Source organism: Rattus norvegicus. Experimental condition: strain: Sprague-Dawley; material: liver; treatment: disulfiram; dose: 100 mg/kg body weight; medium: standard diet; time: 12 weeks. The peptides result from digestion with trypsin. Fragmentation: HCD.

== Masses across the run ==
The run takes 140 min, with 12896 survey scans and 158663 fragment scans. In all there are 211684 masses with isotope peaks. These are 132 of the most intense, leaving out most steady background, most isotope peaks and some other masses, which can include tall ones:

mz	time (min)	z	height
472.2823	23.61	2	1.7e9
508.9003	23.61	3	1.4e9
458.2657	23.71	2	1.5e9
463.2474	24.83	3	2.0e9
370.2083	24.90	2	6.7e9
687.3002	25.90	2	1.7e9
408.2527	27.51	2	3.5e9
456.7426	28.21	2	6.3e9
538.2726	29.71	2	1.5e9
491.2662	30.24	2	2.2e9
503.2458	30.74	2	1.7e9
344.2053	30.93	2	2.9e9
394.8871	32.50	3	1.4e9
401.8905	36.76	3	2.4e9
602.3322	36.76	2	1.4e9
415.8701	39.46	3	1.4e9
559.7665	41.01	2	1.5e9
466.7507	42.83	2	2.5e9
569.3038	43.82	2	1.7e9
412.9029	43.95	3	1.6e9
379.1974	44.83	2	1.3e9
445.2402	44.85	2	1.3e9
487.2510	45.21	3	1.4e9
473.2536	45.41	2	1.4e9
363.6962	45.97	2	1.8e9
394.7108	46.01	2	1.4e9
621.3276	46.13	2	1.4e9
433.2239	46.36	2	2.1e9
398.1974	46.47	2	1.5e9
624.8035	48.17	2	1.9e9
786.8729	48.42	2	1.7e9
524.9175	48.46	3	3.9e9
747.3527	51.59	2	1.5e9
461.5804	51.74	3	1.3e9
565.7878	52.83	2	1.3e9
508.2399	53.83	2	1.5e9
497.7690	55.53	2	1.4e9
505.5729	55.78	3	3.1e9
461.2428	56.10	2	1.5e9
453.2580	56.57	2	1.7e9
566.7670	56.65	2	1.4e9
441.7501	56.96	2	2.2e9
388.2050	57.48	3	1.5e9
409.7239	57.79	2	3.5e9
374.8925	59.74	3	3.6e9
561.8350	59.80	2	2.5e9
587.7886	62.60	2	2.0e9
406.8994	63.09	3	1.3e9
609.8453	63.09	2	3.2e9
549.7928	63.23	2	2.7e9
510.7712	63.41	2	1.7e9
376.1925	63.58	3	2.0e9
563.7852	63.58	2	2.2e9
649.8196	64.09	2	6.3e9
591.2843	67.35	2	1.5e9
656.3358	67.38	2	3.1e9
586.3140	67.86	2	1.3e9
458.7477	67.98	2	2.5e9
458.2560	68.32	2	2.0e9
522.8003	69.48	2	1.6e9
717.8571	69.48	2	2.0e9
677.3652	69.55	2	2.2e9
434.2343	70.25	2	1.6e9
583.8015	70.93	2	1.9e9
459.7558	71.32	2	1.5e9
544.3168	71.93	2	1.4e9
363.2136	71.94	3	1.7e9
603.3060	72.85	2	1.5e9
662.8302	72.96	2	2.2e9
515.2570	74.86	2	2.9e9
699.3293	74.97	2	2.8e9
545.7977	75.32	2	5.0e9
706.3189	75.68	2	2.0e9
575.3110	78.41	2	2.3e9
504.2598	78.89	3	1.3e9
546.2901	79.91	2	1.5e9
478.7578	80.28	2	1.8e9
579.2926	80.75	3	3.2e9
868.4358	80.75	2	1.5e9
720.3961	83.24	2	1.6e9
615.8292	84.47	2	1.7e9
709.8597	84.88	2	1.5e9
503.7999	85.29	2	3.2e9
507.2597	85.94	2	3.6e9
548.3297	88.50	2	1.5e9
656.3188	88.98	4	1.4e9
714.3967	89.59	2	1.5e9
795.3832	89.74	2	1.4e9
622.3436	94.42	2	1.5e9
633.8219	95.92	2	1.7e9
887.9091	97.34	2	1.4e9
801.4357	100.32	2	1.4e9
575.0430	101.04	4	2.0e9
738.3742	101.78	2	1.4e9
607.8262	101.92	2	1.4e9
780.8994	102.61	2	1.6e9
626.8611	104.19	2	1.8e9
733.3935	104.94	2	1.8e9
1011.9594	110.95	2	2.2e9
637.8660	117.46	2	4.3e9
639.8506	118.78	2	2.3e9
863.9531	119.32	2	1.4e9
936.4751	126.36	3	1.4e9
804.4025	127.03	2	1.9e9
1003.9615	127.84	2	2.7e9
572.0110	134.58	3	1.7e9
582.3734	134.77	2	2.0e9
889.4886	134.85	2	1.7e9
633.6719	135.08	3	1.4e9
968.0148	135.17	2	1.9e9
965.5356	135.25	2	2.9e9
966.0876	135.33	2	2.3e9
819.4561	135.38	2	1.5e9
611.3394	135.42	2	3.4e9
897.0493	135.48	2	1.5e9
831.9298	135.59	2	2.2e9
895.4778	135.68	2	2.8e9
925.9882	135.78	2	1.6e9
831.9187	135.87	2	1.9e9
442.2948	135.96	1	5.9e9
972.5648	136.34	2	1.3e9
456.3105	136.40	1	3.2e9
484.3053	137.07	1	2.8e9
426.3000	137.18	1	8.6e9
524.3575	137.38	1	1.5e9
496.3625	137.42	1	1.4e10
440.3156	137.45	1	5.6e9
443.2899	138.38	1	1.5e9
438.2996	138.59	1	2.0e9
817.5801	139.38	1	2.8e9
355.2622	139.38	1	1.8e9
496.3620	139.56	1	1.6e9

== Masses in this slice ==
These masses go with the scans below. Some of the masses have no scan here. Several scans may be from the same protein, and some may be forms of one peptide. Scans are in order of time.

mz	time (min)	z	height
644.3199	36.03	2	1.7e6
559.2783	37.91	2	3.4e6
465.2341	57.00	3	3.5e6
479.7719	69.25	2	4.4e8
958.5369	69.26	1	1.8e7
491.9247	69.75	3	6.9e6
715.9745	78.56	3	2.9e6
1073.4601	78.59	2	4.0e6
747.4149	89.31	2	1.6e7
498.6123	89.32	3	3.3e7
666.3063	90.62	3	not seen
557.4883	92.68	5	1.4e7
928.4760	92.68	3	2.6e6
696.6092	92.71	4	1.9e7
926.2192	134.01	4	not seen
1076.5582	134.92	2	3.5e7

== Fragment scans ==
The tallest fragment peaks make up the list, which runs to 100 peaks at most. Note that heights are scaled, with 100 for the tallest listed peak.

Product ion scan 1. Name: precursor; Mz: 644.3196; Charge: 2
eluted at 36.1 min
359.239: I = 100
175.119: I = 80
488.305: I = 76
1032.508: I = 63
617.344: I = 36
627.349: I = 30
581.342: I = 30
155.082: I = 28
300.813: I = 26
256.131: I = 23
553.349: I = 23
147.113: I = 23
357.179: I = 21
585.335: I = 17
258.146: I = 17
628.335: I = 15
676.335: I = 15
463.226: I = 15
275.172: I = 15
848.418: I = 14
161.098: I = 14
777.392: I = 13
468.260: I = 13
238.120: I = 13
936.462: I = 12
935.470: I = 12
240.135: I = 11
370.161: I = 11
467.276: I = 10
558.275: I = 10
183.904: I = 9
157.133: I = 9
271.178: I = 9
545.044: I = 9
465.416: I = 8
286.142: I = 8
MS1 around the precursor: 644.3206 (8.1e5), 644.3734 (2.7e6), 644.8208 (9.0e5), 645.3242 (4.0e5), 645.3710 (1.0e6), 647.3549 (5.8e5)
Fragment annotation:
175.119 y1 +R
463.226 y5
676.335 y7 +NV
777.392 y8 +T
848.418 y9 +A
935.470 y10 +S
1032.508 y11 +P
155.082 b2 +GP
256.131 b3 +T
558.275 y12-H2O(2+)
238.120 b3-H2O
286.142 TPS internal
357.179 TPSA internal
Potential peptides:
1. GPTPSATNVGSSGR | 99%

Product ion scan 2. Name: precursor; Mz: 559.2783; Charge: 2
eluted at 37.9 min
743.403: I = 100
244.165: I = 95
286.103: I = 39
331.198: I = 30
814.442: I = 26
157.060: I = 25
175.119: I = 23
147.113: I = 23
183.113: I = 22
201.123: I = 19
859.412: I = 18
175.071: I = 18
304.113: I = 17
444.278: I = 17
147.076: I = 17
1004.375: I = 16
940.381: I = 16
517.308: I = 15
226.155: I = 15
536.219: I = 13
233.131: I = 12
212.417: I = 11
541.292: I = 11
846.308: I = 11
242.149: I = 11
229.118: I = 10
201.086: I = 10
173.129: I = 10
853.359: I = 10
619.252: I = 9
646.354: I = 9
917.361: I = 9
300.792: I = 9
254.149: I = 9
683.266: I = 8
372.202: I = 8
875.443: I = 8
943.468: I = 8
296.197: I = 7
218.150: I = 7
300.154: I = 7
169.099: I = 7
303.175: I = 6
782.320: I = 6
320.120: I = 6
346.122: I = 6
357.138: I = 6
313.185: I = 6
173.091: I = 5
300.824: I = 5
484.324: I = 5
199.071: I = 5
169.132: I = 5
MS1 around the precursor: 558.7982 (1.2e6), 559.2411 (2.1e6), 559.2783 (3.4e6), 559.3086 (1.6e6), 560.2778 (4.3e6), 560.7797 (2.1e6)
Fragment annotation:
175.119 y1 +R
303.175 y2 +Q
517.308 y4 +TL
646.354 y5 +E
743.403 y6 +P
372.202 y6(2+)
814.442 y7 +A
943.468 y8 +E
175.071 b2 +SS
304.113 b3 +E
157.060 b2-H2O
286.103 b3-H2O
357.138 b4-H2O
147.076 a2
Potential peptides:
1. SSEAPETLQR | 99%

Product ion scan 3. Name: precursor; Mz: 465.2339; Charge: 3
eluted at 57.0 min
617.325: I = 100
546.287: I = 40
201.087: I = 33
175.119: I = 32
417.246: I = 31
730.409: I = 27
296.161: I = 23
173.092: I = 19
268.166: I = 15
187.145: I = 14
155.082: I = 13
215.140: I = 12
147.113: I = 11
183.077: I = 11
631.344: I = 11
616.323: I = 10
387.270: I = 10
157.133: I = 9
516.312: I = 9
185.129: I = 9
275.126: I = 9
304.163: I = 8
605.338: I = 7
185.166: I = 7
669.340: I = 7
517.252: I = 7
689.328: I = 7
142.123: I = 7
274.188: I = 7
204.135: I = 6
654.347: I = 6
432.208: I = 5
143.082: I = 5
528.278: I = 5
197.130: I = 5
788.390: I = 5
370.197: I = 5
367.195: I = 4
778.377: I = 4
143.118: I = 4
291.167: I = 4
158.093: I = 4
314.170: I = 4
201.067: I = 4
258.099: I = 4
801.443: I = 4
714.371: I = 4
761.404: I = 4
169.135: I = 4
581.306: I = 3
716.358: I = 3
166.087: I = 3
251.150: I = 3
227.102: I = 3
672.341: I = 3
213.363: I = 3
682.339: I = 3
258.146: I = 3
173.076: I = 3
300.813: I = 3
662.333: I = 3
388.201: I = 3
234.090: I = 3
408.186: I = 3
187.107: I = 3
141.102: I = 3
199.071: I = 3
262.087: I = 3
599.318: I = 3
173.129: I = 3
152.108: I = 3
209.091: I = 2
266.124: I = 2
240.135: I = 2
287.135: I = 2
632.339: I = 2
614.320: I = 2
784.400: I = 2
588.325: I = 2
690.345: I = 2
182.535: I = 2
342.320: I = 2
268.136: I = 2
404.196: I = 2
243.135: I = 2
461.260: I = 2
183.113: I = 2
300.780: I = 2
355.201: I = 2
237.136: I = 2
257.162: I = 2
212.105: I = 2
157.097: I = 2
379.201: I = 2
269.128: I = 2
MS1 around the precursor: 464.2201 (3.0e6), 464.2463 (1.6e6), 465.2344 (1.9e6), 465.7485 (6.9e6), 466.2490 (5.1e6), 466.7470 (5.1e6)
Fragment annotation:
175.119 y1 +R
274.188 y2 +V
387.270 y3 +L
516.312 y4 +E
631.344 y5 +D
778.377 y6 +M[+15.9949]
275.126 b2 +HH
517.252 b4 +LE
616.323 b5 +V
158.093 y1-NH3
257.162 y2-NH3
614.320 y5-NH3
370.197 b3-H2O
588.325 a5
Potential peptides:
1. HHLEVM[+15.9949]DELVR | 99%

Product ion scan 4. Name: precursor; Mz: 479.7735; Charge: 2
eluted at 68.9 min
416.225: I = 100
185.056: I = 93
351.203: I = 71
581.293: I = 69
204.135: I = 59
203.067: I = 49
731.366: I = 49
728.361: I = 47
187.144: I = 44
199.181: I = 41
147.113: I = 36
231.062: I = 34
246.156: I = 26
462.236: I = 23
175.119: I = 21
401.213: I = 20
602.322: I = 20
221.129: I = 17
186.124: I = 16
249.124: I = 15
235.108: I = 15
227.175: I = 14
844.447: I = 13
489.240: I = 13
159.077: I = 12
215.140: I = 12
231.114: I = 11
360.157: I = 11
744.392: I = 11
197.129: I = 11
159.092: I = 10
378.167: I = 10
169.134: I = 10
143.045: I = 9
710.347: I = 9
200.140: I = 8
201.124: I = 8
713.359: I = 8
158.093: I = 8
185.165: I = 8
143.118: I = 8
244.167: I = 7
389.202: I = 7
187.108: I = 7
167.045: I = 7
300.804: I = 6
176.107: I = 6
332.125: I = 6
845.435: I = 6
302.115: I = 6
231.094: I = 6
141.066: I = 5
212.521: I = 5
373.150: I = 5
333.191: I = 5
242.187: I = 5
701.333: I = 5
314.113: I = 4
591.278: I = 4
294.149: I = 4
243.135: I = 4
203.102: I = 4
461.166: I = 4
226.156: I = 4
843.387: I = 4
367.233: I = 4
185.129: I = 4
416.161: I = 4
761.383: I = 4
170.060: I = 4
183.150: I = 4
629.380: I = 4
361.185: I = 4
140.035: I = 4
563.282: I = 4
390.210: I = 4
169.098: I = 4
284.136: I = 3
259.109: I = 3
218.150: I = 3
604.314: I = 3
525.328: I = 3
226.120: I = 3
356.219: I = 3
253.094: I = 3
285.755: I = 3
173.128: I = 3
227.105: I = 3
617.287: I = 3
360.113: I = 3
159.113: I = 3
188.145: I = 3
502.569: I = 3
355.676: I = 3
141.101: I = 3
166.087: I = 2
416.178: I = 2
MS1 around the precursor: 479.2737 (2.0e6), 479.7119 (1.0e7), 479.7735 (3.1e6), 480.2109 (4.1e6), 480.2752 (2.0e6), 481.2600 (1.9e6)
Fragment annotation:
175.119 y1 +R
246.156 y2 +A
361.185 y3 +D
489.240 y4 +Q
602.322 y5 +L
731.366 y6 +E
844.447 y7 +L
227.175 b2 +LL
356.219 b3 +E
158.093 y1-NH3
713.359 y6-H2O
199.181 a2
Potential peptides:
1. LLELQDAR via the M+1 peak | 99%

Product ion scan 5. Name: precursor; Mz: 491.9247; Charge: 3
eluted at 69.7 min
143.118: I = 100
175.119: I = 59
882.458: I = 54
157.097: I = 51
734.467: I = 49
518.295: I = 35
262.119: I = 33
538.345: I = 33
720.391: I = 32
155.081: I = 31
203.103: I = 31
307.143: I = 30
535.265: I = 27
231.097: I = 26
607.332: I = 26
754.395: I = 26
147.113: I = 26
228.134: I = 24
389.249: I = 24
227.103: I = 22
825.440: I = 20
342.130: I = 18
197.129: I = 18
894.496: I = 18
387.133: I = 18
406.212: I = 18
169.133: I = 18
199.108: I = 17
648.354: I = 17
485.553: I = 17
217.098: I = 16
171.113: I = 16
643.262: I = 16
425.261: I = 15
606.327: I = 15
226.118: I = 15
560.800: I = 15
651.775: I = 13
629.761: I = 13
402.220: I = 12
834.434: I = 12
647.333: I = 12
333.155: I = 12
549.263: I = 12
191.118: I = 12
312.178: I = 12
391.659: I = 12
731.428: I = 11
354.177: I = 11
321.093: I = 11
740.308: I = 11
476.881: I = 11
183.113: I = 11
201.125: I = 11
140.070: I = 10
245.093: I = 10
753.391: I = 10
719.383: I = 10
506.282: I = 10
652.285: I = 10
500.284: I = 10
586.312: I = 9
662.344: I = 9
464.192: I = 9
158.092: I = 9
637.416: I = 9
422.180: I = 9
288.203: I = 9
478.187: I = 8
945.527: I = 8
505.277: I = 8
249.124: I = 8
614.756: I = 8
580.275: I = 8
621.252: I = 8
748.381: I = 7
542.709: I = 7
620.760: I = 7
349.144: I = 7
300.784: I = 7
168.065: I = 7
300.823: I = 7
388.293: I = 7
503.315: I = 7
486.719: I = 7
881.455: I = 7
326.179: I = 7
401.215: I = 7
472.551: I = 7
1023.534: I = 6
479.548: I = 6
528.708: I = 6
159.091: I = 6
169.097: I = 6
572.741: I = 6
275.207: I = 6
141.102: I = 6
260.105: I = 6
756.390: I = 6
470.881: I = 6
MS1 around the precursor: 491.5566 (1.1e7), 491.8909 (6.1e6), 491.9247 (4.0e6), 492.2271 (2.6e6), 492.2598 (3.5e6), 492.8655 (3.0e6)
Fragment annotation:
175.119 y1 +R
312.178 y2 +H
425.261 y3 +I
538.345 y4 +L
637.416 y5 +V
734.467 y6 +P
894.496 y7 +C[+57.0215]
1023.534 y8 +E
560.800 y9(2+) +P
155.081 b2 +GP
226.118 b3 +A
354.177 b5 +GA
580.275 b7 +PE
740.308 b8 +C[+57.0215]
158.092 y1-NH3
Potential peptides:
1. GPAGAPEC[+57.0215]PVLIHR | 99%
Further peaks fit a co-eluting peptide: VGAFTVVC[+57.0215]K/2 at m/z 490.77, with y1 147.113, b2 157.097, b3 228.134, y2 307.143, y3 406.212, y4 505.277, y5 606.327, y6 753.391, y8 881.455

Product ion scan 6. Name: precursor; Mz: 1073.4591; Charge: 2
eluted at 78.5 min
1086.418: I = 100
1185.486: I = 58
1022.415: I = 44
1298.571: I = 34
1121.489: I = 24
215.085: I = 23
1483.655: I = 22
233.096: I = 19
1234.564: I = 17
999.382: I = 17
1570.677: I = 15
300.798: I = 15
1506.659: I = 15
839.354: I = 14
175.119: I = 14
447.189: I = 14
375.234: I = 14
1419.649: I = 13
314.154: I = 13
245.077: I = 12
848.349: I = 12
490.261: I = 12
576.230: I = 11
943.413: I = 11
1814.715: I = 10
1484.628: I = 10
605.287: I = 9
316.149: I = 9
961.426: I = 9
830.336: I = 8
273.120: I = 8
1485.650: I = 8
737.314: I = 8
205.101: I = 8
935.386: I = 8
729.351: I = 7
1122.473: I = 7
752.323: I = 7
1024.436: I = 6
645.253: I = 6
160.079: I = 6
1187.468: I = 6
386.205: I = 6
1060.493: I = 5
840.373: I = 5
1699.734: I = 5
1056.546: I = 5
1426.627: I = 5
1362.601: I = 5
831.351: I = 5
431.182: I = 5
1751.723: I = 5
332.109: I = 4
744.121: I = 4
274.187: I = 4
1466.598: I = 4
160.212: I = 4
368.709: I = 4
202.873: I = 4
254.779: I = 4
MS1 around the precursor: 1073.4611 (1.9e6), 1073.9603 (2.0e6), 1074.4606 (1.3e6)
Fragment annotation:
175.119 y1 +R
274.187 y2 +V
375.234 y3 +T
490.261 y4 +D
605.287 y5 +D
752.323 y6 +M[+15.9949]
839.354 y7 +S
999.382 y8 +C[+57.0215]
1086.418 y9 +S
1185.486 y10 +V
1298.571 y11 +L
1426.627 y12 +Q
1483.655 y13 +G
1570.677 y14 +S
1699.734 y15 +E
233.096 b2 +MT
447.189 b4 +VD
576.230 b5 +E
848.349 b8 +SGQ
961.426 b9 +L
1060.493 b10 +V
935.386 y8-CH4SO
1022.415 y9-CH4SO
1121.489 y10-CH4SO
1234.564 y11-CH4SO
1419.649 y13-CH4SO
215.085 b2-H2O
314.154 b3-H2O
645.253 b6-H2O
830.336 b8-H2O
943.413 b9-H2O
205.101 a2
245.077 DE internal
273.120 SGQ internal
316.149 TVD internal
332.109 DES internal
386.205 SGQL internal
Potential peptides:
1. MTVDESGQLVSC[+57.0215]SM[+15.9949]DDTVR | 99%

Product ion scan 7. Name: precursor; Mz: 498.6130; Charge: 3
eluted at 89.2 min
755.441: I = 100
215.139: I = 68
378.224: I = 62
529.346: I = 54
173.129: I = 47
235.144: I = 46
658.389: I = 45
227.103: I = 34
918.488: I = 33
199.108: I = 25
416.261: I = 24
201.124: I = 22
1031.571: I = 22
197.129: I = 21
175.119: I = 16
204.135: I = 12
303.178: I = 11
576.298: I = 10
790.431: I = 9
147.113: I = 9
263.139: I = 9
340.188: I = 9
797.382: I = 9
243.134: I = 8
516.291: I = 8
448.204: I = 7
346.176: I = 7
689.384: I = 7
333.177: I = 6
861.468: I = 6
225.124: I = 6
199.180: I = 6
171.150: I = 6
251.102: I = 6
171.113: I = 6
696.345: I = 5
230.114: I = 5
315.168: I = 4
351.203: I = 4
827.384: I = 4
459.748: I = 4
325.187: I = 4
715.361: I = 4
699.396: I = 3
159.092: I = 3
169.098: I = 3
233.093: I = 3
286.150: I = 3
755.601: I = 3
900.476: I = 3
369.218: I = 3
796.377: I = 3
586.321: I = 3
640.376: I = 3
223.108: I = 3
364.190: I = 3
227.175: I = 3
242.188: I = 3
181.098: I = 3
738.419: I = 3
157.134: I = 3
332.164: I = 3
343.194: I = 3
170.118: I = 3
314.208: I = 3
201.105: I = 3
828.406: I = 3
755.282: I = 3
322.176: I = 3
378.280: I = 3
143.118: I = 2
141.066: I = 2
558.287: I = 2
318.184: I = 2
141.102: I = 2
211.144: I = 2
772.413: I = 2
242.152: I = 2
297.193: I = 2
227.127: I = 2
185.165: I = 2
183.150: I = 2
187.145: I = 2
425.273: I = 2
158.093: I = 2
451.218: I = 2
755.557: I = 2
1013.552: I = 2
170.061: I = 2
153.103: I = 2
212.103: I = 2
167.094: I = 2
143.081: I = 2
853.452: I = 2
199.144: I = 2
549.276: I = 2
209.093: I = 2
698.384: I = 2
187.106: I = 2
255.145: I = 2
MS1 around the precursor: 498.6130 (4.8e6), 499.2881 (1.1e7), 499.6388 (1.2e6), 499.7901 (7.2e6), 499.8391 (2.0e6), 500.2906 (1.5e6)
Fragment annotation:
147.113 y1 +K
204.135 y2 +G
333.177 y3 +E
167.094 y3(2+)
448.204 y4 +D
576.298 y5 +K
689.384 y6 +L
790.431 y7 +T
861.468 y8 +A
918.488 y9 +G
459.748 y9(2+)
1031.571 y10 +L
516.291 y10(2+)
263.139 b2 +VY
187.106 y2-NH3
315.168 y3-H2O
558.287 y5-H2O
772.413 y7-H2O
900.476 y9-H2O
332.164 b3-H2O
235.144 a2
322.176 a3
212.103 GAT-H2O internal
230.114 GAT internal
242.152 LGA internal
314.208 SIL internal
346.176 YSI-H2O internal
364.190 YSI internal
Potential peptides:
1. VYSILGATLKDEGK | 99%
Further peaks fit a co-eluting peptide: ELPELLQR/2 at m/z 499.29, with y1 175.119, b2 243.134, y2 303.178, b3 340.188, y3 416.261, y4 529.346, y5 658.389, y6 755.441

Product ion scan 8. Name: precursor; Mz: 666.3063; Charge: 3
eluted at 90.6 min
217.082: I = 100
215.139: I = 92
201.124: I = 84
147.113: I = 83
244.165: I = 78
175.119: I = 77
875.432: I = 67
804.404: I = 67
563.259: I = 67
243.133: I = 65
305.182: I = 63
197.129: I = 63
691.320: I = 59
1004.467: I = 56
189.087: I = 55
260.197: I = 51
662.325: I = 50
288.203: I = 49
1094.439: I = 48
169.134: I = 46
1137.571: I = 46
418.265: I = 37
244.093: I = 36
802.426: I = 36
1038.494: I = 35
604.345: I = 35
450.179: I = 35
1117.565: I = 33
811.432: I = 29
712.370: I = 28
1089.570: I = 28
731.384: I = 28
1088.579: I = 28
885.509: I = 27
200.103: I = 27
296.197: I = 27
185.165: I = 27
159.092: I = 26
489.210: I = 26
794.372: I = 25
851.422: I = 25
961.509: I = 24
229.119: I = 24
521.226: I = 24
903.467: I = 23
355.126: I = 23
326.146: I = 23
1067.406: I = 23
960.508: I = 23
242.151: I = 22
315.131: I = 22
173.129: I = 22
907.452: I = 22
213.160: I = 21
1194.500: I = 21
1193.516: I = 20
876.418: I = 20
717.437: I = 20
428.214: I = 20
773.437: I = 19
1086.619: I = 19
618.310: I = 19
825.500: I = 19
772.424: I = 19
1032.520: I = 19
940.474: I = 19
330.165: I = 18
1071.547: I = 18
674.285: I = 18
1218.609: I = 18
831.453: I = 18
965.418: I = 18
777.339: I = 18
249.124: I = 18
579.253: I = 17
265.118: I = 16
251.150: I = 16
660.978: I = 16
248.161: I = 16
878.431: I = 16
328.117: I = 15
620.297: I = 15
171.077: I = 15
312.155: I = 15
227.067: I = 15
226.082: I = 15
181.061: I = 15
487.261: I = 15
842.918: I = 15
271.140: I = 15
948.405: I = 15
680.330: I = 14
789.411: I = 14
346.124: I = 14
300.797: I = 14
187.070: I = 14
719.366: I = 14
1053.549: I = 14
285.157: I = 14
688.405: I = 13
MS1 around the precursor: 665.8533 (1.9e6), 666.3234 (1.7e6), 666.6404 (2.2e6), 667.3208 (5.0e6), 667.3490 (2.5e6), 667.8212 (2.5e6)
Fragment annotation:
175.119 y1 +R
450.179 y3 +C[+57.0215]D
563.259 y4 +L
691.320 y5 +Q
804.404 y6 +L
903.467 y7 +V
1032.520 y8 +E
189.087 b2 +TS
326.146 b3 +H
489.210 b4 +Y
965.418 b8
1094.439 b9 +E
1193.516 b10 +V
217.082 y3-NH3(2+)
674.285 y5-NH3
171.077 b2-H2O
328.117 SEE-H2O internal
346.124 SEE internal
Potential peptides:
1. TSHYPYSEEVLQLC[+57.0215]DR | 99%

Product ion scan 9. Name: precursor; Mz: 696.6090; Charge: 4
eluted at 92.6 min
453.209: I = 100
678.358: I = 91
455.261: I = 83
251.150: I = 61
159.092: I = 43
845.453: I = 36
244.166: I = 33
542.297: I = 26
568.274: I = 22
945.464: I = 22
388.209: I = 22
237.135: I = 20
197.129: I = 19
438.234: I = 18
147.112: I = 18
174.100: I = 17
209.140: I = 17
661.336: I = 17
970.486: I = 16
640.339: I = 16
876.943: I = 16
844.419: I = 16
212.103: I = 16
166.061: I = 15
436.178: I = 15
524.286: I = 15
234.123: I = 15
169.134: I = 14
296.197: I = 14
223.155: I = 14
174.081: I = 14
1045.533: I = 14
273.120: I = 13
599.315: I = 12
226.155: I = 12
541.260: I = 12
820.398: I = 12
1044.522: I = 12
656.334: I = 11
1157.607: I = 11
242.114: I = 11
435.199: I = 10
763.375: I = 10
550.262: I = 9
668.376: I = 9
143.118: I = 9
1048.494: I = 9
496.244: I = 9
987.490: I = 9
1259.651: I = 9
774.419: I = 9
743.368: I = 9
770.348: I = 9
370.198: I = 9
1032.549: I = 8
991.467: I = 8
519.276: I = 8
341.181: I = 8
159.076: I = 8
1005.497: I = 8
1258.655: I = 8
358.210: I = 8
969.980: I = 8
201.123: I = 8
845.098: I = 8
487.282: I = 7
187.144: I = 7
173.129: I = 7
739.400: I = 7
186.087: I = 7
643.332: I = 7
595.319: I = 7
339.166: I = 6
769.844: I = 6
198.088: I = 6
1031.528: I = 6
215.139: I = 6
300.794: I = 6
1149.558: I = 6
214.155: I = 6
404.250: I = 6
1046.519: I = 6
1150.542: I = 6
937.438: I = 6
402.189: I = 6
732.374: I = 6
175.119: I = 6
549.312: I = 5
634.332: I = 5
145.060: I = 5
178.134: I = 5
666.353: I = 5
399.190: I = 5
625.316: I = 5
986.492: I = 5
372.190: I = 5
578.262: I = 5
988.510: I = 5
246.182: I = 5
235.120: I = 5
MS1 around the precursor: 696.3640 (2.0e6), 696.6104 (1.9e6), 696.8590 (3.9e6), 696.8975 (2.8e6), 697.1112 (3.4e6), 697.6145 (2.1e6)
Fragment annotation:
147.112 y1 +K
246.182 y2 +V
404.250 y4 +AS
519.276 y5 +D
656.334 y6 +H
743.368 y7 +S
372.190 y7(2+)
844.419 y8 +T
945.464 y9 +T
1044.522 y10 +V
1157.607 y11 +L
1258.655 y12 +T
820.398 y15(2+) +DEH
876.943 y16(2+) +L
969.980 y17(2+) +W
1005.497 y18(2+) +A
845.098 y23(3+)
251.150 b2 +LH
388.209 b3 +H
487.282 b4 +V
661.336 b6 +SS
774.419 b7 +L
845.453 b8 +A
1031.528 b9 +W
1259.651 b11 +LD
763.375 b13(2+) +EH
970.486 b17(2+)
370.198 b3-H2O
643.332 b6-H2O
223.155 a2
159.092 W immonium
1045.533 y10 13C
Potential peptides:
1. LHHVSSLAWLDEHTLVTTSHDASVK | 99%

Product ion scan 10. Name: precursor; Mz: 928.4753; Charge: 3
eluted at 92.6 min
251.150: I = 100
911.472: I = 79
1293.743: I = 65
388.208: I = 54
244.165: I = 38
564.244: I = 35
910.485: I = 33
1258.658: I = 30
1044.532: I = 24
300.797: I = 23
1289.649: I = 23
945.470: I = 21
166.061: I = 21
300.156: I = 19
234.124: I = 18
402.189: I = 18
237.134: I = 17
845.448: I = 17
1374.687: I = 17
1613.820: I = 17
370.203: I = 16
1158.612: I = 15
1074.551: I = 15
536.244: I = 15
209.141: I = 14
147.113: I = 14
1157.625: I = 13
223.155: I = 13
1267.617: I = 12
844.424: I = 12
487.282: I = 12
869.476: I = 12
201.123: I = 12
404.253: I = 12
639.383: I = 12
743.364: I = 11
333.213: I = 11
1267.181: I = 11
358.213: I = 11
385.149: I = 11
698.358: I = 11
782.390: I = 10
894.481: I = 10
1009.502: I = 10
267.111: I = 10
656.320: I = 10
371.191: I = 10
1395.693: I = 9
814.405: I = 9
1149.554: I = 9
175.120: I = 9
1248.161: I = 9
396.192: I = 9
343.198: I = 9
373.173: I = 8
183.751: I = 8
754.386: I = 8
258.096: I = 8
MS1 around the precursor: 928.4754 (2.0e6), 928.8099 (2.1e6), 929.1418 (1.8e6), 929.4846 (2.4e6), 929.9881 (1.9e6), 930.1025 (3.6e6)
The same neutral mass as scan 9, at another charge and at about the same time. The peaks in common include scan 9's y1, y4, y7, y8, y9, y10, y11 and y12.
Fragment annotation:
147.113 y1 +K
333.213 y3 +SV
404.253 y4 +A
743.364 y7 +SHD
844.424 y8 +T
945.470 y9 +T
1044.532 y10 +V
1157.625 y11 +L
1258.658 y12 +T
698.358 y13(2+) +H
251.150 b2 +LH
388.208 b3 +H
487.282 b4 +V
845.448 b8
370.203 b3-H2O
754.386 b13-H2O(2+)
223.155 a2
373.173 DASV internal
Potential peptides:
1. LHHVSSLAWLDEHTLVTTSHDASVK | 99%

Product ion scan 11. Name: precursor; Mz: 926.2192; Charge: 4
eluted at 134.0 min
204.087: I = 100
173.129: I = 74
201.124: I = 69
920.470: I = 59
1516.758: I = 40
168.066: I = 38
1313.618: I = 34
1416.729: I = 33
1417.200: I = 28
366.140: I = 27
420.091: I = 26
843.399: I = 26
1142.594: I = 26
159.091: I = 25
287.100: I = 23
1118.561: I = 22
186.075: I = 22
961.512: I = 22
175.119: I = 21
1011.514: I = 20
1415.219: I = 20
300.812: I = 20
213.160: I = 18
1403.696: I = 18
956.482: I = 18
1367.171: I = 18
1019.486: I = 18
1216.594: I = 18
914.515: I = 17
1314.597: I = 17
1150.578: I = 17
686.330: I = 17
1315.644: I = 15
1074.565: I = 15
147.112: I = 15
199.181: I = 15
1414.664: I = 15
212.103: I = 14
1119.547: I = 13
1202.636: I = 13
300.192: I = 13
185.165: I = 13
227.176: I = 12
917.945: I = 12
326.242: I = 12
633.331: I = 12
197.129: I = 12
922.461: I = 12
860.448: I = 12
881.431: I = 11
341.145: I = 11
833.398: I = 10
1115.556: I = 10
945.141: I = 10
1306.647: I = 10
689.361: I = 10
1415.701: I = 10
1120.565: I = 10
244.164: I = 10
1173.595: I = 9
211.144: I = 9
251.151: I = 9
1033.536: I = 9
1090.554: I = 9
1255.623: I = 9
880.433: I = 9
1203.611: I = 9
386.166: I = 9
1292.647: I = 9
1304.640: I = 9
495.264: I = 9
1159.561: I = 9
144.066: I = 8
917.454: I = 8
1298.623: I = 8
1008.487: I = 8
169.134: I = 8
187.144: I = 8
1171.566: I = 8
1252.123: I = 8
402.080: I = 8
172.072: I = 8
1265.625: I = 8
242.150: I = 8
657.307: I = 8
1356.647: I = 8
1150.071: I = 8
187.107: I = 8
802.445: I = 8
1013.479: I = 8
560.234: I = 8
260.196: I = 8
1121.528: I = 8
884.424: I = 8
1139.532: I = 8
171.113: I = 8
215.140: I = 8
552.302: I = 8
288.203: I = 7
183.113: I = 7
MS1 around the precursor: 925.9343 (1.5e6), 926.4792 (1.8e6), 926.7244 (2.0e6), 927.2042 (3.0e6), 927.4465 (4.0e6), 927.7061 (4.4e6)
Fragment annotation:
147.112 y1 +K
920.470 y8
1150.071 y21(2+)
1292.647 y23(2+) +WV
686.330 b6
1019.486 b9 +YAV
1118.561 b10 +V
1304.640 b11 +W
1403.696 b12 +V
881.431 y16-NH3(2+)
159.091 W immonium
1150.578 y21(2+) 13C
Potential peptides:
1. INSAHYYAVVWVNGIHVVEHEGGHLPFEADITK | 85%
2. something else | 15%

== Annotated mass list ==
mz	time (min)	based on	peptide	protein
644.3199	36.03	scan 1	GPTPSATNVGSSGR	Sec61b
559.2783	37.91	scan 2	SSEAPETLQR	Tars2
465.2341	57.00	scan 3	HHLEVM[+15.9949]DELVR	Gusb
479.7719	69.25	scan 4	LLELQDAR via the M+1 peak	Tars2
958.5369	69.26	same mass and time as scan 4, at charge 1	LLELQDAR via the M+1 peak	Tars2
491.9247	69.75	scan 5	GPAGAPEC[+57.0215]PVLIHR	Tars2
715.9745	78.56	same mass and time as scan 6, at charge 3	MTVDESGQLVSC[+57.0215]SM[+15.9949]DDTVR	Wdr1
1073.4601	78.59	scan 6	MTVDESGQLVSC[+57.0215]SM[+15.9949]DDTVR	Wdr1
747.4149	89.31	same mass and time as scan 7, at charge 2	VYSILGATLKDEGK	Wdr1
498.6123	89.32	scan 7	VYSILGATLKDEGK	Wdr1
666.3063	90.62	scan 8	TSHYPYSEEVLQLC[+57.0215]DR	Gusb
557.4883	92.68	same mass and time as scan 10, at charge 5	LHHVSSLAWLDEHTLVTTSHDASVK	Wdr1
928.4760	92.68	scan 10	LHHVSSLAWLDEHTLVTTSHDASVK	Wdr1
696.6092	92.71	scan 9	LHHVSSLAWLDEHTLVTTSHDASVK	Wdr1
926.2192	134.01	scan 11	INSAHYYAVVWVNGIHVVEHEGGHLPFEADITK	Gusb
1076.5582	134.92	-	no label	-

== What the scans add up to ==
- Scans 2, 4 and 5: 3 peptides of Threonine--tRNA ligase, mitochondrial (Tars2, Q68FW7). These scans cover residues 271-280, 578-591 and 708-715 of its 723 residues.
- Scans 3, 8 and 11: 3 peptides of Beta-glucuronidase (Gusb, P06760). These scans cover residues 123-155, 379-394 and 421-431 of its 648 residues.
- Scans 6, 7, 9 and 10: 3 peptides of WD repeat-containing protein 1 (Wdr1, Q5RKI0). These scans cover residues 371-389, 471-484 and 576-600 of its 606 residues.